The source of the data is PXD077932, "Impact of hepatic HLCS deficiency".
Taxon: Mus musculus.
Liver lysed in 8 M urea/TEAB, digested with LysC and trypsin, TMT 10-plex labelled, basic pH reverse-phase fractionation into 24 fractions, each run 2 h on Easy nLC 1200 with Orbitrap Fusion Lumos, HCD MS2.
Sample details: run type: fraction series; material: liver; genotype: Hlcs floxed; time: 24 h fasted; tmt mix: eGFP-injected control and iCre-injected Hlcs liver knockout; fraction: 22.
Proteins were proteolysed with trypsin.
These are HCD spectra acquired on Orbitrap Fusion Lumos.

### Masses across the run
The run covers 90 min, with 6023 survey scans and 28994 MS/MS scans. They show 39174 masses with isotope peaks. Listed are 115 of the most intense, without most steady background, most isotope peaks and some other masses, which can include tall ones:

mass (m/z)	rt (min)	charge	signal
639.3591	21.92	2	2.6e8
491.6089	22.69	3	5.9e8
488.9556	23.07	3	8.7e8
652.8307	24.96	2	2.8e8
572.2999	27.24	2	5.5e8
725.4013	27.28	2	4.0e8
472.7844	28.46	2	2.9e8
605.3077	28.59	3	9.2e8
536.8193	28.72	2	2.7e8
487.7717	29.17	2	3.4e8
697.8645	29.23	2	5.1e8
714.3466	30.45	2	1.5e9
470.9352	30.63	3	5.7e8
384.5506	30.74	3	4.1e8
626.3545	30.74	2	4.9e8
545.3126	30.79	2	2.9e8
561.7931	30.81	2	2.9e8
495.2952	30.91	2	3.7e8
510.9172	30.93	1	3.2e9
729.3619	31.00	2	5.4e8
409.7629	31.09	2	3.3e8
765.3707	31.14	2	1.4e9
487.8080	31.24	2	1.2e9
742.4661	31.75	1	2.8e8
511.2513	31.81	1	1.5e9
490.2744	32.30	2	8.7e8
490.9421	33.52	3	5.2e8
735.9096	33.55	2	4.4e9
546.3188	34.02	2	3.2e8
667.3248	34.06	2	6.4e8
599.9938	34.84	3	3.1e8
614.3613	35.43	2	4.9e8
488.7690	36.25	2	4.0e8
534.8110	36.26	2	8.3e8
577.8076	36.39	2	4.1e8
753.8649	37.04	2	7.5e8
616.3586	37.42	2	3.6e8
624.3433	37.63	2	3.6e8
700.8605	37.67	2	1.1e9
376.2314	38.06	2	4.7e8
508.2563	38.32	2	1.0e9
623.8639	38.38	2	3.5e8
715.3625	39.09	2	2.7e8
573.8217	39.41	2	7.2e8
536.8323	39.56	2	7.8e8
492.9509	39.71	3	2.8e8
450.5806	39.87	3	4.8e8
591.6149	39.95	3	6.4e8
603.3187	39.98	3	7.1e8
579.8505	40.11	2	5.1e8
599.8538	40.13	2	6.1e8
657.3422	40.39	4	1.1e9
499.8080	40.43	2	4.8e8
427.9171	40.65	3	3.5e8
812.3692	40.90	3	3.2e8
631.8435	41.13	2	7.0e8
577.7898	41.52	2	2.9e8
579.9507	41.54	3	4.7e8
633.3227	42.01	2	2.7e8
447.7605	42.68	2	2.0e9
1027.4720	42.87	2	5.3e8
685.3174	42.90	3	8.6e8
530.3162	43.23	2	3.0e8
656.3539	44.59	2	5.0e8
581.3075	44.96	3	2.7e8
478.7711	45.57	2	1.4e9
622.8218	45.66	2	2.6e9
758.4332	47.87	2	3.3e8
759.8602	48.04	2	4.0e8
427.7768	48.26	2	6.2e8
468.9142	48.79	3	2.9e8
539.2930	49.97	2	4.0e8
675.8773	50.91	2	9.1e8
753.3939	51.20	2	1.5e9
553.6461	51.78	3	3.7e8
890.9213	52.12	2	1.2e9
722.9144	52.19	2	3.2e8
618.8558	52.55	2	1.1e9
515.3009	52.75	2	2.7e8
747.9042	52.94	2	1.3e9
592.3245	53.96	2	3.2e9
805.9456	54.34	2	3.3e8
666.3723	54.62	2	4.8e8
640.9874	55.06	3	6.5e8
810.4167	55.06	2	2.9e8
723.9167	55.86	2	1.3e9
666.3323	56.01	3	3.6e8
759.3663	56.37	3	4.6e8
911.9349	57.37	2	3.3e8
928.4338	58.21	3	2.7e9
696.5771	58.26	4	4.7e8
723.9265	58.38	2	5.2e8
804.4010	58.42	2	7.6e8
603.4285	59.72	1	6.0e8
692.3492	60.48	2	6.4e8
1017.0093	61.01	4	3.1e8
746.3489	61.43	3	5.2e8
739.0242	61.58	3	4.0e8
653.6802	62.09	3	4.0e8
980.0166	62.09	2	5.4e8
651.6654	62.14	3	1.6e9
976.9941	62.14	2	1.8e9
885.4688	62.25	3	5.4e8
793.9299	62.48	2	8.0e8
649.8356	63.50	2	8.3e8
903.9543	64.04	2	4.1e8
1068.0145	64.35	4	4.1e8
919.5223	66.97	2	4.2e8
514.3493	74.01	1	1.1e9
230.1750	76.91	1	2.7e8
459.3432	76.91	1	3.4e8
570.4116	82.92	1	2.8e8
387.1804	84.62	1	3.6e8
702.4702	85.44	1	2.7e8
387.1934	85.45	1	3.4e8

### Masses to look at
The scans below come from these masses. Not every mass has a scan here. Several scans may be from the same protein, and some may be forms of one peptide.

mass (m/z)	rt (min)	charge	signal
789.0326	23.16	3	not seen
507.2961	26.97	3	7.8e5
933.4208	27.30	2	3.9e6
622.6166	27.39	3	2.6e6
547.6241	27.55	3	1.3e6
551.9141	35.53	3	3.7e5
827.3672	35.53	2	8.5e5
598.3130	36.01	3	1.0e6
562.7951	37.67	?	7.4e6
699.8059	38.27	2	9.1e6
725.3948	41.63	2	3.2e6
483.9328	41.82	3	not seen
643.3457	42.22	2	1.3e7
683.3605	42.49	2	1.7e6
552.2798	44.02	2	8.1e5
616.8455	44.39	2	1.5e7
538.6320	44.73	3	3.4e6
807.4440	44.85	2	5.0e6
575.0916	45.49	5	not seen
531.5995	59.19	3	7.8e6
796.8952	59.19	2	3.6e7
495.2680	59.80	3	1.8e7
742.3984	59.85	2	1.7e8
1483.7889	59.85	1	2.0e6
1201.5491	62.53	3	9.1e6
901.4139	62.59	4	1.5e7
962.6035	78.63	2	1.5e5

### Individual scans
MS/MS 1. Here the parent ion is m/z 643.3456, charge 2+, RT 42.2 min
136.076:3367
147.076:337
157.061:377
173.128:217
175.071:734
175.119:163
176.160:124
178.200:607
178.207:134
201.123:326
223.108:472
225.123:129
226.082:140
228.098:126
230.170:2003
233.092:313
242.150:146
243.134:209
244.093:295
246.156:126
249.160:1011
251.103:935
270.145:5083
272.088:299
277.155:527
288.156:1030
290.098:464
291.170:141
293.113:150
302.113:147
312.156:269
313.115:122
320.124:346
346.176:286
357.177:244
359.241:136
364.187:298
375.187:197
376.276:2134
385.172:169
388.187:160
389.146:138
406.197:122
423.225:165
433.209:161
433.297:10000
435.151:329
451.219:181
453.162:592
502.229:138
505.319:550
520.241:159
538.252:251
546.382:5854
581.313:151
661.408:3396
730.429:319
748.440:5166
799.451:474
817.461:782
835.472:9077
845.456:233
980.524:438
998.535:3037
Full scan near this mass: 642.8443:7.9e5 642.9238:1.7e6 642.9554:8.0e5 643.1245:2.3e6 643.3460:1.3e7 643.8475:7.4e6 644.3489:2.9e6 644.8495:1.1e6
Sequences that fit:
1) SSLYSSDIGK(+229.16) (99%)
Source protein: 2-oxoadipate dehydrogenase complex component E1 (Dhtkd1, A2ATU0)
Fragment assignments: 376.276 -> y1+ | 433.297 -> y2+ | 546.382 -> y3+ | 661.408 -> y4+ | 748.440 -> y5+ | 835.472 -> y6+ | 998.535 -> y7+ | 175.071 -> b2+ | 288.156 -> b3+ | 451.219 -> b4+ | 538.252 -> b5+ | 730.429 -> y5-H2O+ | 817.461 -> y6-H2O+ | 980.524 -> y7-H2O+ | 157.061 -> b2-H2O+ | 270.145 -> b3-H2O+ | 433.209 -> b4-H2O+ | 520.241 -> b5-H2O+ | 147.076 -> a2+ | 423.225 -> a4+ | 173.128 -> SL-CO internal | 201.123 -> SL internal | 223.108 -> YS-CO internal | 233.092 -> YS-H2O internal | 249.160 -> LY-CO internal | 251.103 -> YS internal | 272.088 -> SSD-H2O internal | 277.155 -> LY internal | 290.098 -> SSD internal | 346.176 -> SLY-H2O internal | 364.187 -> SLY internal | 453.162 -> YSSD internal | 136.076 -> imm(Y) | 230.170 -> whole tag

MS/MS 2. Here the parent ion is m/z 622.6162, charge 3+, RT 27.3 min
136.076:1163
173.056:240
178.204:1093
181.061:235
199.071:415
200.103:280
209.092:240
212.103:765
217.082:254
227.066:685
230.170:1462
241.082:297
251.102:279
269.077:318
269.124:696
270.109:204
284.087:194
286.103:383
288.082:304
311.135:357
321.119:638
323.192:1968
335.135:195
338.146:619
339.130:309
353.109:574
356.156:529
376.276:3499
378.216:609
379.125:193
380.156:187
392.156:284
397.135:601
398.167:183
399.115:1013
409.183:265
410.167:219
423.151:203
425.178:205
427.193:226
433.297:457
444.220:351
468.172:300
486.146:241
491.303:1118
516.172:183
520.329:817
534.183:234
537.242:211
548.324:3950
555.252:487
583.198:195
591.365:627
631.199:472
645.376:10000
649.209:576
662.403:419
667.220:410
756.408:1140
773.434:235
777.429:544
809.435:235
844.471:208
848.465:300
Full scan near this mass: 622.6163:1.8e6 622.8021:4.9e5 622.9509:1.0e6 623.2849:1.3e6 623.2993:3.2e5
Sequences that fit:
1) EDGDYSPNGSAQPGDK(+229.16) (90%)
Source protein: 2-oxoadipate dehydrogenase complex component E1 (Dhtkd1, A2ATU0)
Fragment assignments: 376.276 -> y1+ | 491.303 -> y2+ | 548.324 -> y3+ | 645.376 -> y4+ | 323.192 -> y4++ | 773.434 -> y5+ | 844.471 -> y6+ | 667.220 -> b6+ | 756.408 -> y5-NH3+ | 378.216 -> y5-H2O++ | 227.066 -> b2-H2O+ | 284.087 -> b3-H2O+ | 399.115 -> b4-H2O+ | 649.209 -> b6-H2O+ | 217.082 -> a2+ | 173.056 -> DG internal | 200.103 -> AQ internal | 212.103 -> PN internal | 251.102 -> YS internal | 269.124 -> PNG internal | 270.109 -> PGD internal | 288.082 -> DGD internal | 356.156 -> SPNG internal | 398.167 -> QPGD internal | 423.151 -> GDYS internal | 427.193 -> PNGSA internal | 555.252 -> PNGSAQ internal | 136.076 -> imm(Y) | 230.170 -> whole tag

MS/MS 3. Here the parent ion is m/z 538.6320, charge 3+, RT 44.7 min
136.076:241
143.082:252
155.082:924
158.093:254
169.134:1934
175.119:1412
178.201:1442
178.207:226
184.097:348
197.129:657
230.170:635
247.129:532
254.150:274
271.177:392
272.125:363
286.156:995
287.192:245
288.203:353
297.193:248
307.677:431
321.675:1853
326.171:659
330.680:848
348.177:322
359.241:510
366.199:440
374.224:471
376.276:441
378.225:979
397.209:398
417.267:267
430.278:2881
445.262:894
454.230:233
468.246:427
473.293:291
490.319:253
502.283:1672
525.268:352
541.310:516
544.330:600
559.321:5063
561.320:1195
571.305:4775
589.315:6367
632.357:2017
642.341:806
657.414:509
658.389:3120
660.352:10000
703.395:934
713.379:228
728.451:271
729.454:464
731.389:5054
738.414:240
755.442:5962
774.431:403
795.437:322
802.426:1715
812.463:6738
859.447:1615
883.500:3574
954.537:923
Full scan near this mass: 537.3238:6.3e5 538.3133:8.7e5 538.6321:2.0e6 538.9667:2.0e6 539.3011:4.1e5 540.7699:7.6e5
Sequences that fit:
1) (+229.16)-GSAGSAAAGPVEAAIR (99%)
Source protein: BolA-like protein 1 (Bola1, Q9D8S9)
Fragment assignments: 175.119 -> y1+ | 288.203 -> y2+ | 359.241 -> y3+ | 430.278 -> y4+ | 559.321 -> y5+ | 658.389 -> y6+ | 755.442 -> y7+ | 378.225 -> y7++ | 812.463 -> y8+ | 883.500 -> y9+ | 954.537 -> y10+ | 287.192 -> b1+ | 374.224 -> b2+ | 445.262 -> b3+ | 502.283 -> b4+ | 589.315 -> b5+ | 660.352 -> b6+ | 731.389 -> b7+ | 802.426 -> b8+ | 859.447 -> b9+ | 158.093 -> y1-NH3+ | 271.177 -> y2-NH3+ | 541.310 -> y5-H2O+ | 738.414 -> y7-NH3+ | 795.437 -> y8-NH3+ | 571.305 -> b5-H2O+ | 642.341 -> b6-H2O+ | 713.379 -> b7-H2O+ | 417.267 -> a3+ | 561.320 -> a5+ | 632.357 -> a6+ | 703.395 -> a7+ | 774.431 -> a8+ | 143.082 -> AA internal | 155.082 -> GP internal | 169.134 -> PV-CO internal | 197.129 -> PV internal | 254.150 -> GPV internal | 272.125 -> EAA internal | 326.171 -> PVE internal | 397.209 -> PVEA internal | 468.246 -> PVEAA internal | 230.170 -> whole tag

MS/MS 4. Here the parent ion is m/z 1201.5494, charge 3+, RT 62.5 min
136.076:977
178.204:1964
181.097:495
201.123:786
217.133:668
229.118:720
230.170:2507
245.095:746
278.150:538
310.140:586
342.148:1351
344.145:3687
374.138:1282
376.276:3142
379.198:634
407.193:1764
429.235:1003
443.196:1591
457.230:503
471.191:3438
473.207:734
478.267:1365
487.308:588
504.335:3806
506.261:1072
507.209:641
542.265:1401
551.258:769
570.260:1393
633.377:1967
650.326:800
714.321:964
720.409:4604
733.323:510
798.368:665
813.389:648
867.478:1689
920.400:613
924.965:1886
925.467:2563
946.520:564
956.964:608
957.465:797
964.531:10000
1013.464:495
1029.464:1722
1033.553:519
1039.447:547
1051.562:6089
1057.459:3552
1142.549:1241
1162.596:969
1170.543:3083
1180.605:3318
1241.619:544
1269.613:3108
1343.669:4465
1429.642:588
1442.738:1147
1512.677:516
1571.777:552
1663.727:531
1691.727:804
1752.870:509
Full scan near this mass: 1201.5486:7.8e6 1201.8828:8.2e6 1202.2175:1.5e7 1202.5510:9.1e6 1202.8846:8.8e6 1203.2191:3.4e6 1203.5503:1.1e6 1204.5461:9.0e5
Sequences that fit:
1) IDDIYGDQHLVC(+57.02)TC(+57.02)PPM(+15.99)EVYESPFSEQK(+229.16) (90%)
2) IDDIYGDQHLVC(+57.02)TC(+57.02)PP(+15.99)MEVYESPFSEQK(+229.16) (5%)
3) IDDIYGDQHLVC(+57.02)TC(+57.02)P(+15.99)PMEVYESPFSEQK(+229.16) (5%)
Source protein: Glycine cleavage system P protein (Gldc, Q8BJQ7)
Fragment assignments (first sequence): 376.276 -> y1+ | 504.335 -> y2+ | 633.377 -> y3+ | 720.409 -> y4+ | 867.478 -> y5+ | 964.531 -> y6+ | 1051.562 -> y7+ | 1180.605 -> y8+ | 1343.669 -> y9+ | 1442.738 -> y10+ | 1571.777 -> y11+ | 956.964 -> y14++ | 229.118 -> b2+ | 344.145 -> b3+ | 457.230 -> b4+ | 920.400 -> b8+ | 1057.459 -> b9+ | 1170.543 -> b10+ | 1269.613 -> b11+ | 1429.642 -> b12+ | 487.308 -> y2-NH3+ | 946.520 -> y6-H2O+ | 1033.553 -> y7-H2O+ | 1162.596 -> y8-H2O+ | 924.965 -> y14-CH4SO++ | 1039.447 -> b9-H2O+ | 1512.677 -> b13-H2O+ | 201.123 -> a2+ | 429.235 -> a4+ | 1029.464 -> a9+ | 1142.549 -> a10+ | 1241.619 -> a11+ | 245.095 -> PM(+15.99) internal | 342.148 -> PPM(+15.99) internal | 374.138 -> PM(+15.99)E internal | 471.191 -> PPM(+15.99)E internal | 473.207 -> PM(+15.99)EV internal | 507.209 -> DDIY internal | 570.260 -> PPM(+15.99)EV internal | 733.323 -> PPM(+15.99)EVY internal | 136.076 -> imm(Y) | 230.170 -> whole tag | 925.467 -> y14-CH4SO++ iso1 | 957.465 -> y14++ iso1

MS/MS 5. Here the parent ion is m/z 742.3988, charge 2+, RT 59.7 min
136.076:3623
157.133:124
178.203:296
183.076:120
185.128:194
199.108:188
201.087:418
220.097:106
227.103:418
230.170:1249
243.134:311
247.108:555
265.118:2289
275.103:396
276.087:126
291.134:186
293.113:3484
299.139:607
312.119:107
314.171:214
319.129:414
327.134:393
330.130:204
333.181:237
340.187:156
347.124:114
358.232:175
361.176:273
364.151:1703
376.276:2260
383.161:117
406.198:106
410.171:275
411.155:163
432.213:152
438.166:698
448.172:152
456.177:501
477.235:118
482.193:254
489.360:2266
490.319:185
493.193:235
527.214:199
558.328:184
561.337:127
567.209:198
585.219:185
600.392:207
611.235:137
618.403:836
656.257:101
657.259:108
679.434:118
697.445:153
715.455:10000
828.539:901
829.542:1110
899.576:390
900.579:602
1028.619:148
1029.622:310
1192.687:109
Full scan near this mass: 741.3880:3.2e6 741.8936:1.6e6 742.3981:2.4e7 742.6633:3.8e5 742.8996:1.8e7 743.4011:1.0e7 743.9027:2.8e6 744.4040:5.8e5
Sequences that fit:
1) EYYEALPELK(+229.16) (99%)
Source protein: Glycogen phosphorylase, liver form (Pygl, Q9ET01)
Fragment assignments: 376.276 -> y1+ | 489.360 -> y2+ | 618.403 -> y3+ | 715.455 -> y4+ | 828.539 -> y5+ | 899.576 -> y6+ | 1028.619 -> y7+ | 293.113 -> b2+ | 456.177 -> b3+ | 585.219 -> b4+ | 656.257 -> b5+ | 600.392 -> y3-H2O+ | 697.445 -> y4-H2O+ | 275.103 -> b2-H2O+ | 438.166 -> b3-H2O+ | 567.209 -> b4-H2O+ | 265.118 -> a2+ | 157.133 -> AL-CO internal | 183.076 -> EA-H2O internal | 185.128 -> AL internal | 199.108 -> PE-CO internal | 201.087 -> EA internal | 227.103 -> PE internal | 243.134 -> EL internal | 299.139 -> YY-CO internal | 314.171 -> EAL internal | 327.134 -> YY internal | 340.187 -> LPE internal | 364.151 -> YEA internal | 477.235 -> YEAL internal | 527.214 -> YYEA internal | 136.076 -> imm(Y) | 230.170 -> whole tag

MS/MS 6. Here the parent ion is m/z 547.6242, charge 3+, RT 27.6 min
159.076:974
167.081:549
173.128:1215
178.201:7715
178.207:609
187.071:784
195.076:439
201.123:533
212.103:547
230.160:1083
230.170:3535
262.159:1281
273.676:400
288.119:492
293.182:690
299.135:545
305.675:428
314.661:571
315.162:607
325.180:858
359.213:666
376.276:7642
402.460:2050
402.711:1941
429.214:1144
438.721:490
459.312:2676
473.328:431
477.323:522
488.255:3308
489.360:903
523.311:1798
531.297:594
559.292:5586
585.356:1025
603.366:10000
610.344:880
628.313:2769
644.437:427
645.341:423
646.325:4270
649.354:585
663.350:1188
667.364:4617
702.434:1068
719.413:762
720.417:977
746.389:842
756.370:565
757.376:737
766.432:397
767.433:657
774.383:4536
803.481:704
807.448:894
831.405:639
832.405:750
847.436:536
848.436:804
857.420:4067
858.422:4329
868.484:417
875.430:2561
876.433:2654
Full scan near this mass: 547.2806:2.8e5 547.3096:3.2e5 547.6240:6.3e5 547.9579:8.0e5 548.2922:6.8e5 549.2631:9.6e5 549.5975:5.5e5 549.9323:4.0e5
Sequences that fit:
1) (+229.16)-EEASQTVGSM(+15.99)K(+229.16) (99%)
Source protein: Protein PML (Pml, Q60953)
Fragment assignments: 376.276 -> y1+ | 523.311 -> y2+ | 262.159 -> y2++ | 610.344 -> y3+ | 305.675 -> y3++ | 667.364 -> y4+ | 766.432 -> y5+ | 359.213 -> b1+ | 488.255 -> b2+ | 559.292 -> b3+ | 646.325 -> b4+ | 774.383 -> b5+ | 875.430 -> b6+ | 459.312 -> y2-CH4SO+ | 230.160 -> y2-CH4SO++ | 273.676 -> y3-CH4SO++ | 603.366 -> y4-CH4SO+ | 649.354 -> y4-H2O+ | 325.180 -> y4-H2O++ | 702.434 -> y5-CH4SO+ | 803.481 -> y6-CH4SO+ | 628.313 -> b4-H2O+ | 756.370 -> b5-H2O+ | 857.420 -> b6-H2O+ | 531.297 -> a3+ | 746.389 -> a5+ | 847.436 -> a6+ | 159.076 -> AS internal | 173.128 -> TV-CO internal | 201.123 -> TV internal | 288.119 -> EAS internal | 230.170 -> whole tag | 858.422 -> b6-H2O+ iso1 | 876.433 -> b6+ iso1

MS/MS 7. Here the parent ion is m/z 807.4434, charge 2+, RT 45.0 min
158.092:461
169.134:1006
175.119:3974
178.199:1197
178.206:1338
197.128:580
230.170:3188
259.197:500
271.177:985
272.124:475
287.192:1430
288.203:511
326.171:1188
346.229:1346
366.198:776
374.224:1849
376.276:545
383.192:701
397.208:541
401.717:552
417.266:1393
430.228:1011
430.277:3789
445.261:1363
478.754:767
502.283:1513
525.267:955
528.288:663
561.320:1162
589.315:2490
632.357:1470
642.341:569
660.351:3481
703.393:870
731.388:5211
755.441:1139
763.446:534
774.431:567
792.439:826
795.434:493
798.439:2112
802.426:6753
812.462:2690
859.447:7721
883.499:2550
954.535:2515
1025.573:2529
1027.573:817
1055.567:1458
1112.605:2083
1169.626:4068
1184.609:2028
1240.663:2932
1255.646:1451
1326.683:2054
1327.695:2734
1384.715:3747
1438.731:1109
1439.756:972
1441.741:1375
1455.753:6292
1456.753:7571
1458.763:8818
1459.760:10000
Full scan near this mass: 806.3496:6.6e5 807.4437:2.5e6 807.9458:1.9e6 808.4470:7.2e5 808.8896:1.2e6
The same neutral mass as scan 3, in a different charge state and at about the same time. Shared peaks include that scan's b9+, y1+, y2+, y4+, y7+, y8+, y9+ and y10+.
Sequences that fit:
1) (+229.16)-GSAGSAAAGPVEAAIR (99%)
Source protein: BolA-like protein 1 (Bola1, Q9D8S9)
Fragment assignments: 175.119 -> y1+ | 288.203 -> y2+ | 430.277 -> y4+ | 755.441 -> y7+ | 812.462 -> y8+ | 883.499 -> y9+ | 954.535 -> y10+ | 1025.573 -> y11+ | 1112.605 -> y12+ | 1169.626 -> y13+ | 1240.663 -> y14+ | 1327.695 -> y15+ | 287.192 -> b1+ | 374.224 -> b2+ | 445.261 -> b3+ | 502.283 -> b4+ | 589.315 -> b5+ | 660.351 -> b6+ | 731.388 -> b7+ | 802.426 -> b8+ | 859.447 -> b9+ | 1055.567 -> b11+ | 1184.609 -> b12+ | 1255.646 -> b13+ | 1326.683 -> b14+ | 1439.756 -> b15+ | 158.092 -> y1-NH3+ | 271.177 -> y2-NH3+ | 795.434 -> y8-NH3+ | 642.341 -> b6-H2O+ | 259.197 -> a1+ | 346.229 -> a2+ | 417.266 -> a3+ | 561.320 -> a5+ | 632.357 -> a6+ | 703.393 -> a7+ | 774.431 -> a8+ | 1027.573 -> a11+ | 798.439 -> parent-H2O++ | 169.134 -> PV-CO internal | 197.128 -> PV internal | 272.124 -> EAA internal | 326.171 -> PVE internal | 383.192 -> GPVE internal | 397.208 -> PVEA internal | 230.170 -> whole tag

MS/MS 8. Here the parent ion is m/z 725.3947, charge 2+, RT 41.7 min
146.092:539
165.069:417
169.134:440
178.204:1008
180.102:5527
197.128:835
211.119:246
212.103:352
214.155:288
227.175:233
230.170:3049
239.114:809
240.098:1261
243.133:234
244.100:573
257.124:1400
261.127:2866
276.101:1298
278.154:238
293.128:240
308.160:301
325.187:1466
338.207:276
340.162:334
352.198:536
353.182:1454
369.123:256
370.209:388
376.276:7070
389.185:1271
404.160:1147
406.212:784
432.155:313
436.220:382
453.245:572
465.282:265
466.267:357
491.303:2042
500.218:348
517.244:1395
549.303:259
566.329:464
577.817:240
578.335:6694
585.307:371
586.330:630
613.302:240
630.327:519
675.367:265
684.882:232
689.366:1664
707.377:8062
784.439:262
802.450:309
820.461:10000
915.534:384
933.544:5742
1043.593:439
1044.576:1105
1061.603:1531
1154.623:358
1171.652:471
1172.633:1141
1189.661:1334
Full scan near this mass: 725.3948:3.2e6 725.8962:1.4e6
Sequences that fit:
1) LM(+15.99)QQLLESDK(+229.16) (99%)
Source protein: Stalled ribosome sensor GCN1 (Gcn1, E9PVA8)
Fragment assignments: 376.276 -> y1+ | 491.303 -> y2+ | 578.335 -> y3+ | 707.377 -> y4+ | 820.461 -> y5+ | 933.544 -> y6+ | 1061.603 -> y7+ | 1189.661 -> y8+ | 261.127 -> b2+ | 389.185 -> b3+ | 517.244 -> b4+ | 630.327 -> b5+ | 689.366 -> y4-H2O+ | 802.450 -> y5-H2O+ | 915.534 -> y6-H2O+ | 1043.593 -> y7-H2O+ | 1044.576 -> y7-NH3+ | 1171.652 -> y8-H2O+ | 1172.633 -> y8-NH3+ | 586.330 -> y8-H2O++ | 197.128 -> b2-CH4SO+ | 325.187 -> b3-CH4SO+ | 453.245 -> b4-CH4SO+ | 500.218 -> b4-NH3+ | 566.329 -> b5-CH4SO+ | 613.302 -> b5-NH3+ | 227.175 -> LL internal | 243.133 -> LE internal | 257.124 -> QQ internal | 276.101 -> M(+15.99)Q internal | 370.209 -> QQL internal | 404.160 -> M(+15.99)QQ internal | 230.170 -> whole tag

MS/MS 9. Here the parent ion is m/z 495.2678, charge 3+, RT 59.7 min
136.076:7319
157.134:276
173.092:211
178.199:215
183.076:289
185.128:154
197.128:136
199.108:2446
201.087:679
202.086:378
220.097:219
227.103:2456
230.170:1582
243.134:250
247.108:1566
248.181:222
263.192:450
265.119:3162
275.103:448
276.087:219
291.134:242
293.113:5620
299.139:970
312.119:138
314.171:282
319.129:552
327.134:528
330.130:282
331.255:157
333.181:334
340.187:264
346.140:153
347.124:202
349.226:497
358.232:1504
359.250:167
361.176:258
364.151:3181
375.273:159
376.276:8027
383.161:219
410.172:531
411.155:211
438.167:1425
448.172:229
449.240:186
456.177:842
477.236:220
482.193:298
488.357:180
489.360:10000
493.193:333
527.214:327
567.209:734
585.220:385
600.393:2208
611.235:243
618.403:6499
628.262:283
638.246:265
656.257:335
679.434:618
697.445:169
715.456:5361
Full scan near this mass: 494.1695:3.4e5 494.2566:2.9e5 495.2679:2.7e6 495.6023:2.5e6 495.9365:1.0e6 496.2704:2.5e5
Same neutral mass as scan 5, in a different charge state and at about the same time. Shared peaks include scan 5's b2+, b3+, b4+, b5+, y1+, y2+, y3+ and y4+.
Sequences that fit:
1) EYYEALPELK(+229.16) (99%)
Source protein: Glycogen phosphorylase, liver form (Pygl, Q9ET01)
Fragment assignments: 376.276 -> y1+ | 489.360 -> y2+ | 618.403 -> y3+ | 715.456 -> y4+ | 358.232 -> y4++ | 293.113 -> b2+ | 456.177 -> b3+ | 585.220 -> b4+ | 656.257 -> b5+ | 359.250 -> y1-NH3+ | 600.393 -> y3-H2O+ | 697.445 -> y4-H2O+ | 349.226 -> y4-H2O++ | 275.103 -> b2-H2O+ | 438.167 -> b3-H2O+ | 567.209 -> b4-H2O+ | 638.246 -> b5-H2O+ | 265.119 -> a2+ | 628.262 -> a5+ | 157.134 -> AL-CO internal | 173.092 -> EA-CO internal | 183.076 -> EA-H2O internal | 185.128 -> AL internal | 199.108 -> PE-CO internal | 201.087 -> EA internal | 227.103 -> PE internal | 243.134 -> EL internal | 299.139 -> YY-CO internal | 314.171 -> EAL internal | 327.134 -> YY internal | 340.187 -> LPE internal | 346.140 -> YEA-H2O internal | 364.151 -> YEA internal | 477.236 -> YEAL internal | 527.214 -> YYEA internal | 136.076 -> imm(Y) | 230.170 -> whole tag

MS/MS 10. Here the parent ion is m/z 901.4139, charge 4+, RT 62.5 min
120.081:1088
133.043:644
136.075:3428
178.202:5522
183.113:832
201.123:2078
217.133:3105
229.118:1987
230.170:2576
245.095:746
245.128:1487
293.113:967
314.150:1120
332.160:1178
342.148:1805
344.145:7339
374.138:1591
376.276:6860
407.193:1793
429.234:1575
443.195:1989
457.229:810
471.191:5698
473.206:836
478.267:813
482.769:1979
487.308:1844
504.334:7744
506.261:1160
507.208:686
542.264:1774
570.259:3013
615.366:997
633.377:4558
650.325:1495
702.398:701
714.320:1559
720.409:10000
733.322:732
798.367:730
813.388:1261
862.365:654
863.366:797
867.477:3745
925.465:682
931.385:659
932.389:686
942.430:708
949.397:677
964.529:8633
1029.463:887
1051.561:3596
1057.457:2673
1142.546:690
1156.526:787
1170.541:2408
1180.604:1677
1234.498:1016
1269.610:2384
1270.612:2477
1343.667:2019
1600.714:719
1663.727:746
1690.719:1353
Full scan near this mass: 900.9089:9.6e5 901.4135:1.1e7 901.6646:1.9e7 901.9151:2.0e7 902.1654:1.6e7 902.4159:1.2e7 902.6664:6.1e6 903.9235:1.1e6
Same neutral mass as scan 4, at another charge and at about the same time. The peaks in common include scan 4's y2+, y3+, y4+, y5+, y6+, y7+, y8+ and y9+.
Sequences that fit:
1) IDDIYGDQHLVC(+57.02)TC(+57.02)PPM(+15.99)EVYESPFSEQK(+229.16) (90%)
Source protein: Glycine cleavage system P protein (Gldc, Q8BJQ7)
Fragment assignments: 376.276 -> y1+ | 504.334 -> y2+ | 633.377 -> y3+ | 720.409 -> y4+ | 867.477 -> y5+ | 964.529 -> y6+ | 482.769 -> y6++ | 1051.561 -> y7+ | 1180.604 -> y8+ | 1343.667 -> y9+ | 229.118 -> b2+ | 344.145 -> b3+ | 457.229 -> b4+ | 1057.457 -> b9+ | 1170.541 -> b10+ | 1269.610 -> b11+ | 1690.719 -> b14+ | 487.308 -> y2-NH3+ | 615.366 -> y3-H2O+ | 702.398 -> y4-H2O+ | 201.123 -> a2+ | 429.234 -> a4+ | 1029.463 -> a9+ | 1142.546 -> a10+ | 217.133 -> PF-CO internal | 245.095 -> PM(+15.99) internal | 245.128 -> PF internal | 293.113 -> YE internal | 314.150 -> SPF-H2O internal | 332.160 -> SPF internal | 342.148 -> PPM(+15.99) internal | 374.138 -> PM(+15.99)E internal | 471.191 -> PPM(+15.99)E internal | 473.206 -> PM(+15.99)EV internal | 507.208 -> DDIY internal | 570.259 -> PPM(+15.99)EV internal | 733.322 -> PPM(+15.99)EVY internal | 120.081 -> imm(F) | 133.043 -> imm(C(cam)) | 136.075 -> imm(Y) | 230.170 -> whole tag | 1270.612 -> b11+ iso1

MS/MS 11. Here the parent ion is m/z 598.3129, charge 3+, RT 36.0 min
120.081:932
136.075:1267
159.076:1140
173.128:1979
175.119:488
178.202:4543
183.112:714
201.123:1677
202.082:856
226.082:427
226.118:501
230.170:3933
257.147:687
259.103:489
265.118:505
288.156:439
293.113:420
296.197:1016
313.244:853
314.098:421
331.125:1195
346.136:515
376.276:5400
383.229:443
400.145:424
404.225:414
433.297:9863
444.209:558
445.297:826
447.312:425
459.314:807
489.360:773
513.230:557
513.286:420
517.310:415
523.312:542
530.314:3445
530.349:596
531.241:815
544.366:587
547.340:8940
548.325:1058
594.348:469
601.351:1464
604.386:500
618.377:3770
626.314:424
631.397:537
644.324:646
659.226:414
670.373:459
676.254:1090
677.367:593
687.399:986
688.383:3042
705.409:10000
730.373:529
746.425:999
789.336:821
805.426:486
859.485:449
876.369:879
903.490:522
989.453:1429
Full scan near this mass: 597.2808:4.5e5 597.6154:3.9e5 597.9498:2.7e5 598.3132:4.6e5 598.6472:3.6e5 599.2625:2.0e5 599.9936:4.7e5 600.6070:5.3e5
Sequences that fit:
1) ISLSNESSNGVSANGK(+229.16) (99%)
Source protein: Glycogen phosphorylase, liver form (Pygl, Q9ET01)
Fragment assignments: 376.276 -> y1+ | 433.297 -> y2+ | 547.340 -> y3+ | 618.377 -> y4+ | 705.409 -> y5+ | 201.123 -> b2+ | 644.324 -> b6+ | 989.453 -> b10+ | 530.314 -> y3-NH3+ | 601.351 -> y4-NH3+ | 687.399 -> y5-H2O+ | 688.383 -> y5-NH3+ | 183.112 -> b2-H2O+ | 296.197 -> b3-H2O+ | 383.229 -> b4-H2O+ | 626.314 -> b6-H2O+ | 173.128 -> a2+ | 159.076 -> SA internal | 202.082 -> SN internal | 259.103 -> SNG internal | 288.156 -> SLS internal | 331.125 -> SNE internal | 346.136 -> SSNG internal | 444.209 -> LSNE internal | 230.170 -> whole tag

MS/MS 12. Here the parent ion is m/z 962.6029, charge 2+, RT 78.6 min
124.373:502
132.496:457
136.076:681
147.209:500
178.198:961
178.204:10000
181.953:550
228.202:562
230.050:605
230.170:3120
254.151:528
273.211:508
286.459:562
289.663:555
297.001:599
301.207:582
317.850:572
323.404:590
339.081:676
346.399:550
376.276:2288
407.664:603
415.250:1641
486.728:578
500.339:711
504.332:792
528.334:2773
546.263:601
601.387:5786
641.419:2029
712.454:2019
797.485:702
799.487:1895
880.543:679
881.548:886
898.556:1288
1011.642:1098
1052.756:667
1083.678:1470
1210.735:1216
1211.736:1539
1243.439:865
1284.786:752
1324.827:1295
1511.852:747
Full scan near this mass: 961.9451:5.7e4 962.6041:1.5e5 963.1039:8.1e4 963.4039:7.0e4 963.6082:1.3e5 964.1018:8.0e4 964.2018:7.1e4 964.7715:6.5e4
Sequences that fit:
1) (+229.16)-ANLIASVLAQIPQK(+229.16) (99%)
Source protein: UDP-glucuronosyltransferase 2A3 (Ugt2a3, Q8BWQ1)
Fragment assignments: 376.276 -> y1+ | 504.332 -> y2+ | 601.387 -> y3+ | 301.207 -> b1+ | 415.250 -> b2+ | 528.334 -> b3+ | 641.419 -> b4+ | 712.454 -> b5+ | 799.487 -> b6+ | 898.556 -> b7+ | 1011.642 -> b8+ | 1210.735 -> b10+ | 880.543 -> b7-H2O+ | 273.211 -> a1+ | 500.339 -> a3+ | 230.170 -> whole tag | 1211.736 -> b10+ iso1

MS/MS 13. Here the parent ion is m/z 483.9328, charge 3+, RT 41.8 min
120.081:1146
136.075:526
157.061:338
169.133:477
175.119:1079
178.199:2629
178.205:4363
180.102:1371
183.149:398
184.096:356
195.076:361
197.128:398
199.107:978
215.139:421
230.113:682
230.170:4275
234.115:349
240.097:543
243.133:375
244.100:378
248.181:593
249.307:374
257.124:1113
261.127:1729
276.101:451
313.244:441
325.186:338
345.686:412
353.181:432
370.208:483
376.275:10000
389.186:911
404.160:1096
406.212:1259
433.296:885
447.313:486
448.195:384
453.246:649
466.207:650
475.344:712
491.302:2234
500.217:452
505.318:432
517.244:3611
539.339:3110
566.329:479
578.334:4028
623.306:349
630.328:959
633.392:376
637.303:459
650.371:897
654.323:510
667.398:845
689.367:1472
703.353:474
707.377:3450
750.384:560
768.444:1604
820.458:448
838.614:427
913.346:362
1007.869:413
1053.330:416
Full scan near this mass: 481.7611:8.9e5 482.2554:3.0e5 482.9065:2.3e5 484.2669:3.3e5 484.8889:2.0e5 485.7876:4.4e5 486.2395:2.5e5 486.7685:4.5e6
The same neutral mass as scan 8, in a different charge state and at about the same time. Shared peaks include scan 8's b3+, b4+, b5+, y1+, y2+, y3+, y4+ and y5+.
Sequences that fit:
1) LM(+15.99)QQLLESDK(+229.16) (99%)
Source protein: Stalled ribosome sensor GCN1 (Gcn1, E9PVA8)
Fragment assignments: 376.275 -> y1+ | 491.302 -> y2+ | 578.334 -> y3+ | 707.377 -> y4+ | 820.458 -> y5+ | 261.127 -> b2+ | 389.186 -> b3+ | 517.244 -> b4+ | 630.328 -> b5+ | 689.367 -> y4-H2O+ | 197.128 -> b2-CH4SO+ | 325.186 -> b3-CH4SO+ | 453.246 -> b4-CH4SO+ | 500.217 -> b4-NH3+ | 566.329 -> b5-CH4SO+ | 215.139 -> LE-CO internal | 243.133 -> LE internal | 257.124 -> QQ internal | 276.101 -> M(+15.99)Q internal | 370.208 -> QQL internal | 404.160 -> M(+15.99)QQ internal | 230.170 -> whole tag

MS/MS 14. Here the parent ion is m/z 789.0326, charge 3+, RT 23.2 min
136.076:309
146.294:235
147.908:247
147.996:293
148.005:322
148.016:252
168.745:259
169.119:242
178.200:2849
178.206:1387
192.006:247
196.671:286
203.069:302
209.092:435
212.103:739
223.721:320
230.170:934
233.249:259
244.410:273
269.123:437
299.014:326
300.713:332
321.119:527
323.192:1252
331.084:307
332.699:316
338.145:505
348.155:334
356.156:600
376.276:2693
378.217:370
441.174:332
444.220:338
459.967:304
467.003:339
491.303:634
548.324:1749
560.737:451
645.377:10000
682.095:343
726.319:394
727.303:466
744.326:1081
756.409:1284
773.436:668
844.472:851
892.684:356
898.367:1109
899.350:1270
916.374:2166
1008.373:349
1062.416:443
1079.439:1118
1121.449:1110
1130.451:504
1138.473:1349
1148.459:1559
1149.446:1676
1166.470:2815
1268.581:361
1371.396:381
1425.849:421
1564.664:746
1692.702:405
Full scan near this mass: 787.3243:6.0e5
Relative to scan 2, this peptide measures about 499.25 Da heavier. The peaks in common include scan 2's y1+, y2+, y3+, y4+, y4++, y5+ and y6+. Shifted by that mass: that scan's b6+ to 1166.470 (b10+ here).
Sequences that fit:
1) QQSREDGDYSPNGSAQPGDK(+229.16) (99%)
Source protein: 2-oxoadipate dehydrogenase complex component E1 (Dhtkd1, A2ATU0)
Fragment assignments: 376.276 -> y1+ | 491.303 -> y2+ | 548.324 -> y3+ | 645.377 -> y4+ | 323.192 -> y4++ | 773.436 -> y5+ | 844.472 -> y6+ | 744.326 -> b6+ | 916.374 -> b8+ | 1079.439 -> b9+ | 1166.470 -> b10+ | 756.409 -> y5-NH3+ | 378.217 -> y5-H2O++ | 726.319 -> b6-H2O+ | 727.303 -> b6-NH3+ | 898.367 -> b8-H2O+ | 899.350 -> b8-NH3+ | 1062.416 -> b9-NH3+ | 1148.459 -> b10-H2O+ | 1149.446 -> b10-NH3+ | 1138.473 -> a10+ | 212.103 -> PN internal | 269.123 -> PNG internal | 348.155 -> YSP internal | 356.156 -> SPNG internal | 136.076 -> imm(Y) | 230.170 -> whole tag

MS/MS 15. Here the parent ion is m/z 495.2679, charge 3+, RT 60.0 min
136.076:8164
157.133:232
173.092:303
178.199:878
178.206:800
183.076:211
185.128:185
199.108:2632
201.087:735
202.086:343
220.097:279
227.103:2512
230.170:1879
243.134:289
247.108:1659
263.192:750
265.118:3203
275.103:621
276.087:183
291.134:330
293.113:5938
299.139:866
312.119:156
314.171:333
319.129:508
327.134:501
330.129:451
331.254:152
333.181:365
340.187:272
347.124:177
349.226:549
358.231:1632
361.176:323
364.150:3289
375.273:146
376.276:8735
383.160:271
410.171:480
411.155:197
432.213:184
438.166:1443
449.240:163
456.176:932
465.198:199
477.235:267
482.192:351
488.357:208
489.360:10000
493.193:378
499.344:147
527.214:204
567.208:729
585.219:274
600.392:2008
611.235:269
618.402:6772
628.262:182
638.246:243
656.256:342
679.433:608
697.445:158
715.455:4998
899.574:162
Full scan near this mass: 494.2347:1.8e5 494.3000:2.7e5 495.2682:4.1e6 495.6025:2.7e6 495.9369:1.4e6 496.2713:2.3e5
The same precursor as scan 9 and at about the same time. Shared peaks include that scan's b3+, b4+, b5+, y1+, y2+, y3+, y4+ and y4++.
Sequences that fit:
1) EYYEALPELK(+229.16) (99%)
Source protein: Glycogen phosphorylase, liver form (Pygl, Q9ET01)
Fragment assignments: 376.276 -> y1+ | 489.360 -> y2+ | 618.402 -> y3+ | 715.455 -> y4+ | 358.231 -> y4++ | 899.574 -> y6+ | 293.113 -> b2+ | 456.176 -> b3+ | 585.219 -> b4+ | 656.256 -> b5+ | 600.392 -> y3-H2O+ | 697.445 -> y4-H2O+ | 349.226 -> y4-H2O++ | 275.103 -> b2-H2O+ | 438.166 -> b3-H2O+ | 567.208 -> b4-H2O+ | 638.246 -> b5-H2O+ | 265.118 -> a2+ | 628.262 -> a5+ | 157.133 -> AL-CO internal | 173.092 -> EA-CO internal | 183.076 -> EA-H2O internal | 185.128 -> AL internal | 199.108 -> PE-CO internal | 201.087 -> EA internal | 227.103 -> PE internal | 243.134 -> EL internal | 299.139 -> YY-CO internal | 314.171 -> EAL internal | 327.134 -> YY internal | 340.187 -> LPE internal | 364.150 -> YEA internal | 477.235 -> YEAL internal | 527.214 -> YYEA internal | 136.076 -> imm(Y) | 230.170 -> whole tag

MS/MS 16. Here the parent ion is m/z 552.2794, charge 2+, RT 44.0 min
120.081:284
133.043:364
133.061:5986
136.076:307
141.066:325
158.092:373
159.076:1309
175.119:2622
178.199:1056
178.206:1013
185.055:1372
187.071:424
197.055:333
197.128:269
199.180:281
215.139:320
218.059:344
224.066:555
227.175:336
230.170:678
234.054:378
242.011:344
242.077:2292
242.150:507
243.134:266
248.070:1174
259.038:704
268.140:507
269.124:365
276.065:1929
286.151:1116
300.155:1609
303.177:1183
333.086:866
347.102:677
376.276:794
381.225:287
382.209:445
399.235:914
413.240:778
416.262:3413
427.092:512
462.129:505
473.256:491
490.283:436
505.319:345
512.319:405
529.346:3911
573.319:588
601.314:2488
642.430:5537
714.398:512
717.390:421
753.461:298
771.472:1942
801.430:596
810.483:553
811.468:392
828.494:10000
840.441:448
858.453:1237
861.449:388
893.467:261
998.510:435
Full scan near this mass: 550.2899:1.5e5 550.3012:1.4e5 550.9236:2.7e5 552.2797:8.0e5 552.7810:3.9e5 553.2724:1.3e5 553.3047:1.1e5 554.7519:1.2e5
Sequences that fit:
1) DC(+57.02)GELILQR (99%)
Source protein: Serine hydrolase-like protein (Serhl, Q9EPB5)
Fragment assignments: 175.119 -> y1+ | 303.177 -> y2+ | 416.262 -> y3+ | 529.346 -> y4+ | 642.430 -> y5+ | 771.472 -> y6+ | 828.494 -> y7+ | 276.065 -> b2+ | 333.086 -> b3+ | 462.129 -> b4+ | 158.092 -> y1-NH3+ | 286.151 -> y2-NH3+ | 399.235 -> y3-NH3+ | 512.319 -> y4-NH3+ | 753.461 -> y6-H2O+ | 810.483 -> y7-H2O+ | 811.468 -> y7-NH3+ | 248.070 -> a2+ | 159.076 -> GE-CO internal | 187.071 -> GE internal | 199.180 -> LI-CO internal | 215.139 -> EL-CO internal | 218.059 -> C(+57.02)G internal | 227.175 -> LI internal | 242.150 -> LQ internal | 243.134 -> EL internal | 300.155 -> GEL internal | 347.102 -> C(+57.02)GE internal | 413.240 -> GELI internal | 133.043 -> imm(C(cam))

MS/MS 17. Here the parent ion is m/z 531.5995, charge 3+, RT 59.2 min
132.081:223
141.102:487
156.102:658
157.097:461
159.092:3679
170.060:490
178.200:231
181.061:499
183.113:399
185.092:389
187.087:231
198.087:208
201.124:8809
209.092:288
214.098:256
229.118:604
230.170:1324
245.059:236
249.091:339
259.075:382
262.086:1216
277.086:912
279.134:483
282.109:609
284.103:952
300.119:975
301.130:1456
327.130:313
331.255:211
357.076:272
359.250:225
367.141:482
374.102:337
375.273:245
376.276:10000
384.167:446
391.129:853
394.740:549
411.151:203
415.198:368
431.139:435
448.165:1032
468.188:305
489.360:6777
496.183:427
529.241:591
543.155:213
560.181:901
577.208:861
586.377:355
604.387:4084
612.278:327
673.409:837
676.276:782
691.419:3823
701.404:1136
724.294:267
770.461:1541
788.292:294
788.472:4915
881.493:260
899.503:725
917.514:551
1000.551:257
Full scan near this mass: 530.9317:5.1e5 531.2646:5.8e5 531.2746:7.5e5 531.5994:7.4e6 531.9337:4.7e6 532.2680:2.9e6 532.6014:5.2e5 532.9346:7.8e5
Sequences that fit:
1) DIWNM(+15.99)EPSDLK(+229.16) (99%)
Source protein: Glycogen phosphorylase, liver form (Pygl, Q9ET01)
Fragment assignments: 376.276 -> y1+ | 489.360 -> y2+ | 604.387 -> y3+ | 691.419 -> y4+ | 788.472 -> y5+ | 394.740 -> y5++ | 917.514 -> y6+ | 229.118 -> b2+ | 415.198 -> b3+ | 529.241 -> b4+ | 676.276 -> b5+ | 359.250 -> y1-NH3+ | 586.377 -> y3-H2O+ | 673.409 -> y4-H2O+ | 770.461 -> y5-H2O+ | 899.503 -> y6-H2O+ | 1000.551 -> y7-CH4SO+ | 612.278 -> b5-CH4SO+ | 788.292 -> b6-NH3+ | 201.124 -> a2+ | 157.097 -> PS-CO internal | 185.092 -> PS internal | 249.091 -> M(+15.99)E-CO internal | 259.075 -> M(+15.99)E-H2O internal | 262.086 -> NM(+15.99) internal | 277.086 -> M(+15.99)E internal | 282.109 -> PSD-H2O internal | 300.119 -> PSD internal | 301.130 -> WN internal | 391.129 -> NM(+15.99)E internal | 448.165 -> WNM(+15.99) internal | 577.208 -> WNM(+15.99)E internal | 159.092 -> imm(W) | 230.170 -> whole tag

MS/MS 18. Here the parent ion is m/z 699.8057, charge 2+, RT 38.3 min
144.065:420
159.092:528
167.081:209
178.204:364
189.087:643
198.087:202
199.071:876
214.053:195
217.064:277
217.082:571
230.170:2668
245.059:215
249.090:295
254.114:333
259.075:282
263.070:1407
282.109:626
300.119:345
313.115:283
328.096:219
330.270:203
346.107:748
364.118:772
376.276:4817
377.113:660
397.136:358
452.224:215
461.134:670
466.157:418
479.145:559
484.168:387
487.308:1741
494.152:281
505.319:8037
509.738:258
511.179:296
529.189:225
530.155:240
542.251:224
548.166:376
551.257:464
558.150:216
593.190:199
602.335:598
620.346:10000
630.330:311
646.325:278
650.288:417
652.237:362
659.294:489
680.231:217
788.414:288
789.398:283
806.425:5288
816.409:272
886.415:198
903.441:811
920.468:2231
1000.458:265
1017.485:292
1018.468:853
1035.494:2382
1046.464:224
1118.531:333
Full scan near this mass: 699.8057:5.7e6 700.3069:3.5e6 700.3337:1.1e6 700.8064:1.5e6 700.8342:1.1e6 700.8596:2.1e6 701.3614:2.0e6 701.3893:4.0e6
Sequences that fit:
1) DTM(+15.99)DNWDEK(+229.16) (99%)
Source protein: Zinc finger CCCH domain-containing protein 15 (Zc3h15, Q3TIV5)
Fragment assignments: 376.276 -> y1+ | 505.319 -> y2+ | 620.346 -> y3+ | 806.425 -> y4+ | 920.468 -> y5+ | 1035.494 -> y6+ | 217.082 -> b2+ | 364.118 -> b3+ | 479.145 -> b4+ | 593.190 -> b5+ | 487.308 -> y2-H2O+ | 602.335 -> y3-H2O+ | 788.414 -> y4-H2O+ | 789.398 -> y4-NH3+ | 903.441 -> y5-NH3+ | 452.224 -> y5-NH3++ | 1017.485 -> y6-H2O+ | 1018.468 -> y6-NH3+ | 509.738 -> y6-NH3++ | 1118.531 -> y7-CH4SO+ | 199.071 -> b2-H2O+ | 300.119 -> b3-CH4SO+ | 346.107 -> b3-H2O+ | 461.134 -> b4-H2O+ | 529.189 -> b5-CH4SO+ | 189.087 -> a2+ | 249.090 -> TM(+15.99) internal | 263.070 -> M(+15.99)D internal | 377.113 -> M(+15.99)DN internal | 159.092 -> imm(W) | 230.170 -> whole tag

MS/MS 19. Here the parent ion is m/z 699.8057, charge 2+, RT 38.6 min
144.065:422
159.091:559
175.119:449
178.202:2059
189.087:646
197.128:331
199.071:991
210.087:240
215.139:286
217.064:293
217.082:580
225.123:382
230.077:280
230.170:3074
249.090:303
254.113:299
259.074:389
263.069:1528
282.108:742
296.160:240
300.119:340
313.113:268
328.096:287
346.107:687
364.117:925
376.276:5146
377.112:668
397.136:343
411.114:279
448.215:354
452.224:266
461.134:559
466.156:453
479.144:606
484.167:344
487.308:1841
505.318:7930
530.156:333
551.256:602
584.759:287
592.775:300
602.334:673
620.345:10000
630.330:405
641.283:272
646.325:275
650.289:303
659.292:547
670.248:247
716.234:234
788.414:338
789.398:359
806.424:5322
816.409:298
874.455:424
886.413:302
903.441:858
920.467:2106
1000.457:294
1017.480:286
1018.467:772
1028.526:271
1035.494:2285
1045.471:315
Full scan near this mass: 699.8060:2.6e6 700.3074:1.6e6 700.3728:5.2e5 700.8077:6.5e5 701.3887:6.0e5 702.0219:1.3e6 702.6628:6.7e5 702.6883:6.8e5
The same precursor as scan 18 and at about the same time. The peaks in common include scan 18's b3+, b4+, y1+, y2+, y3+, y4+, y5+ and y6+.
Sequences that fit:
1) DTM(+15.99)DNWDEK(+229.16) (99%)
Source protein: Zinc finger CCCH domain-containing protein 15 (Zc3h15, Q3TIV5)
Fragment assignments: 376.276 -> y1+ | 505.318 -> y2+ | 620.345 -> y3+ | 806.424 -> y4+ | 920.467 -> y5+ | 1035.494 -> y6+ | 217.082 -> b2+ | 364.117 -> b3+ | 479.144 -> b4+ | 487.308 -> y2-H2O+ | 602.334 -> y3-H2O+ | 788.414 -> y4-H2O+ | 789.398 -> y4-NH3+ | 903.441 -> y5-NH3+ | 452.224 -> y5-NH3++ | 1017.480 -> y6-H2O+ | 1018.467 -> y6-NH3+ | 199.071 -> b2-H2O+ | 300.119 -> b3-CH4SO+ | 346.107 -> b3-H2O+ | 461.134 -> b4-H2O+ | 189.087 -> a2+ | 230.077 -> DN internal | 249.090 -> TM(+15.99) internal | 263.069 -> M(+15.99)D internal | 377.112 -> M(+15.99)DN internal | 159.091 -> imm(W) | 230.170 -> whole tag

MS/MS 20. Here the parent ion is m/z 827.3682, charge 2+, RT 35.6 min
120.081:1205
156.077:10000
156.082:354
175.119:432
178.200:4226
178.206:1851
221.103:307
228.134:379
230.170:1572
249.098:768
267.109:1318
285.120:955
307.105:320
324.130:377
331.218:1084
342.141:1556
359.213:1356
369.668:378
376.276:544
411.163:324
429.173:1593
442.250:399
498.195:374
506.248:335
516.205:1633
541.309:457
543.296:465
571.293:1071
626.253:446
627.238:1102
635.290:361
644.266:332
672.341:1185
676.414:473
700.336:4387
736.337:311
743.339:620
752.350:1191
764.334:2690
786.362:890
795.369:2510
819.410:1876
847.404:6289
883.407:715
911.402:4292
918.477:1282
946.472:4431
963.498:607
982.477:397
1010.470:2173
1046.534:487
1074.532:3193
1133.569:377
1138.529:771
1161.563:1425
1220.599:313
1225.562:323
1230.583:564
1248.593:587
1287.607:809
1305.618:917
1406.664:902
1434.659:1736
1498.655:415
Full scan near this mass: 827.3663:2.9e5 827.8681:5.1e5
Sequences that fit:
1) (+229.16)-EM(+15.99)EEFVQSSGEH (99%)
Source protein: UDP-glucuronosyltransferase 2A3 (Ugt2a3, Q8BWQ1)
Fragment assignments: 156.077 -> y1+ | 285.120 -> y2+ | 342.141 -> y3+ | 429.173 -> y4+ | 516.205 -> y5+ | 644.266 -> y6+ | 743.339 -> y7+ | 359.213 -> b1+ | 506.248 -> b2+ | 635.290 -> b3+ | 764.334 -> b4+ | 911.402 -> b5+ | 1010.470 -> b6+ | 1138.529 -> b7+ | 1225.562 -> b8+ | 1498.655 -> b11+ | 267.109 -> y2-H2O+ | 324.130 -> y3-H2O+ | 411.163 -> y4-H2O+ | 498.195 -> y5-H2O+ | 626.253 -> y6-H2O+ | 627.238 -> y6-NH3+ | 442.250 -> b2-CH4SO+ | 571.293 -> b3-CH4SO+ | 700.336 -> b4-CH4SO+ | 847.404 -> b5-CH4SO+ | 946.472 -> b6-CH4SO+ | 1074.532 -> b7-CH4SO+ | 1161.563 -> b8-CH4SO+ | 1248.593 -> b9-CH4SO+ | 1305.618 -> b10-CH4SO+ | 1434.659 -> b11-CH4SO+ | 331.218 -> a1+ | 736.337 -> a4+ | 883.407 -> a5+ | 982.477 -> a6+ | 795.369 -> parent-CH4SO++ | 228.134 -> VQ internal | 120.081 -> imm(F) | 230.170 -> whole tag

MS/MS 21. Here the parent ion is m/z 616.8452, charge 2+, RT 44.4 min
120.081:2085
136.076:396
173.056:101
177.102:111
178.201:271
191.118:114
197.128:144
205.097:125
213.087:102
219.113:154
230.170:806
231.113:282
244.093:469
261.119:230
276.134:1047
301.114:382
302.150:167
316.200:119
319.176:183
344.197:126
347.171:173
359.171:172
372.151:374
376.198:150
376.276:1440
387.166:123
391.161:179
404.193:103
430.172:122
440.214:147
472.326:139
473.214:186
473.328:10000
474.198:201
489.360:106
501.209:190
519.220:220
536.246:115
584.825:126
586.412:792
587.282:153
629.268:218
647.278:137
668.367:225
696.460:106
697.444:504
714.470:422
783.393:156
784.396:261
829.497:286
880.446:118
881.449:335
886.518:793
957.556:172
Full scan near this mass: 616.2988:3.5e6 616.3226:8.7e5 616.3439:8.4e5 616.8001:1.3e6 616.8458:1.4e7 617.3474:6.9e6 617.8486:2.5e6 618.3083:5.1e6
Sequences that fit:
1) AGFAGDQIPK(+229.16) (99%)
Source protein: Beta-centractin (Actr1b, Q8R5C5) (or a close relative)
Fragment assignments: 376.276 -> y1+ | 473.328 -> y2+ | 586.412 -> y3+ | 714.470 -> y4+ | 829.497 -> y5+ | 886.518 -> y6+ | 957.556 -> y7+ | 276.134 -> b3+ | 347.171 -> b4+ | 404.193 -> b5+ | 519.220 -> b6+ | 647.278 -> b7+ | 696.460 -> y4-H2O+ | 697.444 -> y4-NH3+ | 501.209 -> b6-H2O+ | 629.268 -> b7-H2O+ | 319.176 -> a4+ | 376.198 -> a5+ | 173.056 -> GD internal | 177.102 -> GF-CO internal | 191.118 -> FA-CO internal | 205.097 -> GF internal | 219.113 -> FA internal | 244.093 -> DQ internal | 301.114 -> GDQ internal | 372.151 -> AGDQ internal | 391.161 -> FAGD internal | 120.081 -> imm(F) | 230.170 -> whole tag

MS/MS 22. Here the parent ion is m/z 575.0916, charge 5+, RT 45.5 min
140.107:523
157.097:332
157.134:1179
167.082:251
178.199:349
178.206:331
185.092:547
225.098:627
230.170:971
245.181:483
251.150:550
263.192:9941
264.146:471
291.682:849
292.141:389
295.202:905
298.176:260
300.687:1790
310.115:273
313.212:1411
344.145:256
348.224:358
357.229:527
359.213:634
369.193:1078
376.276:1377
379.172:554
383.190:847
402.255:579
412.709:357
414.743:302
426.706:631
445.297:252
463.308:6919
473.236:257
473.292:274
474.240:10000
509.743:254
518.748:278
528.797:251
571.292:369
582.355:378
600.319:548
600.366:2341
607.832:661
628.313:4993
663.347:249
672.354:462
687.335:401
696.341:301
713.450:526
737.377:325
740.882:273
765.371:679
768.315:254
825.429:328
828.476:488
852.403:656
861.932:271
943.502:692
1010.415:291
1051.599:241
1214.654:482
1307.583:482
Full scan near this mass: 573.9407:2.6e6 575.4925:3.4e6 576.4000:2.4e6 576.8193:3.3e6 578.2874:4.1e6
Sequences that fit:
1) (+229.16)-EDPGHSPSLAGNHESALDDLHSK(+229.16) (99%)
Source protein: Aldehyde oxidase 1 (Aox1, O54754)
Fragment assignments: 376.276 -> y1+ | 463.308 -> y2+ | 600.366 -> y3+ | 300.687 -> y3++ | 713.450 -> y4+ | 357.229 -> y4++ | 828.476 -> y5+ | 414.743 -> y5++ | 943.502 -> y6+ | 528.797 -> y7++ | 1214.654 -> y9+ | 607.832 -> y9++ | 672.354 -> y10++ | 740.882 -> y11++ | 861.932 -> y14++ | 359.213 -> b1+ | 474.240 -> b2+ | 571.292 -> b3+ | 628.313 -> b4+ | 765.371 -> b5+ | 383.190 -> b5++ | 852.403 -> b6+ | 426.706 -> b6++ | 518.748 -> b8++ | 696.341 -> b12++ | 445.297 -> y2-H2O+ | 582.355 -> y3-H2O+ | 291.682 -> y3-H2O++ | 348.224 -> y4-H2O++ | 663.347 -> y10-H2O++ | 509.743 -> b8-H2O++ | 687.335 -> b12-H2O++ | 600.319 -> a4+ | 737.377 -> a5+ | 157.097 -> SP-CO internal | 167.082 -> SP-H2O internal | 185.092 -> SP internal | 225.098 -> HS internal | 251.150 -> LH internal | 292.141 -> PGH internal | 298.176 -> PSL internal | 344.145 -> LDD internal | 379.172 -> PGHS internal | 230.170 -> whole tag

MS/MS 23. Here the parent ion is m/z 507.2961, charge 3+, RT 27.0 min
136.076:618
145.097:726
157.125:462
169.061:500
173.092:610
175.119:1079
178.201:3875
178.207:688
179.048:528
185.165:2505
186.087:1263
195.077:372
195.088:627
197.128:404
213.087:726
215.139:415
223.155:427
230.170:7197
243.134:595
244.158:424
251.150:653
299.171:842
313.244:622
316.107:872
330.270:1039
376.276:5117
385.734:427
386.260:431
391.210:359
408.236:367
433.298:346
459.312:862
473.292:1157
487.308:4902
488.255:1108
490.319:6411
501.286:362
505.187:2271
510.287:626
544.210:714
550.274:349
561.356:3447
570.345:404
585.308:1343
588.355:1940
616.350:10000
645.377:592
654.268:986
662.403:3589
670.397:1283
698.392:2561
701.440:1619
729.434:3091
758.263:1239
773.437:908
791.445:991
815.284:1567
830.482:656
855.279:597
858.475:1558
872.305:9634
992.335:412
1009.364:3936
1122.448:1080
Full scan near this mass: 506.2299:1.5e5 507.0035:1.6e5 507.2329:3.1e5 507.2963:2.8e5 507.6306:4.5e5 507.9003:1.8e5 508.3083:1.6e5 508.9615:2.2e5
Sequences that fit:
1) K(+229.16)EELETANK(+229.16) (90%)
Source protein: DNA topoisomerase 2-beta (Top2b, Q64511)
Fragment assignments: 376.276 -> y1+ | 490.319 -> y2+ | 561.356 -> y3+ | 662.403 -> y4+ | 791.445 -> y5+ | 487.308 -> b2+ | 244.158 -> b2++ | 616.350 -> b3+ | 729.434 -> b4+ | 858.475 -> b5+ | 473.292 -> y2-NH3+ | 645.377 -> y4-NH3+ | 773.437 -> y5-H2O+ | 330.270 -> a1+ | 459.312 -> a2+ | 588.355 -> a3+ | 701.440 -> a4+ | 830.482 -> a5+ | 145.097 -> TA-CO internal | 173.092 -> TA internal | 186.087 -> AN internal | 215.139 -> EL-CO internal | 243.134 -> EL internal | 230.170 -> whole tag

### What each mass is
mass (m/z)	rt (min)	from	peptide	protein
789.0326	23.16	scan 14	QQSREDGDYSPNGSAQPGDK(+229.16)	Dhtkd1
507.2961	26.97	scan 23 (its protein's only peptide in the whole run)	K(+229.16)EELETANK(+229.16)	Top2b (rests on one peptide)
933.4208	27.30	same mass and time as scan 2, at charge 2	EDGDYSPNGSAQPGDK(+229.16)	Dhtkd1
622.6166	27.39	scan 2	EDGDYSPNGSAQPGDK(+229.16)	Dhtkd1
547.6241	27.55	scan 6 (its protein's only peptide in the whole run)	(+229.16)-EEASQTVGSM(+15.99)K(+229.16)	Pml (rests on one peptide)
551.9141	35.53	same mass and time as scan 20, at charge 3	(+229.16)-EM(+15.99)EEFVQSSGEH	Ugt2a3
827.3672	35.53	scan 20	(+229.16)-EM(+15.99)EEFVQSSGEH	Ugt2a3
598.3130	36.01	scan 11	ISLSNESSNGVSANGK(+229.16)	Pygl
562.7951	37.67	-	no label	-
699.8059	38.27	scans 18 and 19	DTM(+15.99)DNWDEK(+229.16)	Zc3h15
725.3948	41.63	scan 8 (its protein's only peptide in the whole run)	LM(+15.99)QQLLESDK(+229.16)	Gcn1 (rests on one peptide)
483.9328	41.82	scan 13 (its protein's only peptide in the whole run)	LM(+15.99)QQLLESDK(+229.16)	Gcn1 (rests on one peptide)
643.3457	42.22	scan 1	SSLYSSDIGK(+229.16)	Dhtkd1
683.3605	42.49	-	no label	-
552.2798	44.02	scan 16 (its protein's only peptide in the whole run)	DC(+57.02)GELILQR	Serhl (rests on one peptide)
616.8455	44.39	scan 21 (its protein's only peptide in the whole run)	AGFAGDQIPK(+229.16)	Actr1b (or a close relative) (rests on one peptide)
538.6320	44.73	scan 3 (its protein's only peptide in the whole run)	(+229.16)-GSAGSAAAGPVEAAIR	Bola1 (rests on one peptide)
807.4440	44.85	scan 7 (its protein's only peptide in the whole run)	(+229.16)-GSAGSAAAGPVEAAIR	Bola1 (rests on one peptide)
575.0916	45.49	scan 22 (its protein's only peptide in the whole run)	(+229.16)-EDPGHSPSLAGNHESALDDLHSK(+229.16)	Aox1 (rests on one peptide)
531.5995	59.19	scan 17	DIWNM(+15.99)EPSDLK(+229.16)	Pygl
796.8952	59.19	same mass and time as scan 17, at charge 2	DIWNM(+15.99)EPSDLK(+229.16)	Pygl
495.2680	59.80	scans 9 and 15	EYYEALPELK(+229.16)	Pygl
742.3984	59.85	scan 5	EYYEALPELK(+229.16)	Pygl
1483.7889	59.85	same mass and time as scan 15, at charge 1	EYYEALPELK(+229.16)	Pygl
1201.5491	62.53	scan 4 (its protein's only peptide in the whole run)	IDDIYGDQHLVC(+57.02)TC(+57.02)PPM(+15.99)EVYESPFSEQK(+229.16) (site uncertain)	Gldc (rests on one peptide)
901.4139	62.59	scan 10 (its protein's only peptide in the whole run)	IDDIYGDQHLVC(+57.02)TC(+57.02)PPM(+15.99)EVYESPFSEQK(+229.16)	Gldc (rests on one peptide)
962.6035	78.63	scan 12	(+229.16)-ANLIASVLAQIPQK(+229.16)	Ugt2a3

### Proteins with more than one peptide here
- Scans 1, 2 and 14: 3 peptides of 2-oxoadipate dehydrogenase complex component E1 (Dhtkd1, A2ATU0). These scans cover residues 306-325 and 380-389 of its 921 residues.
- Scans 5, 9, 11, 15 and 17: 3 peptides of Glycogen phosphorylase, liver form (Pygl, Q9ET01). These scans cover residues 731-740 and 824-850 of its 850 residues.
- Scans 12 and 20: 2 peptides of UDP-glucuronosyltransferase 2A3 (Ugt2a3, Q8BWQ1). These scans cover residues 291-302 and 321-334 of its 534 residues.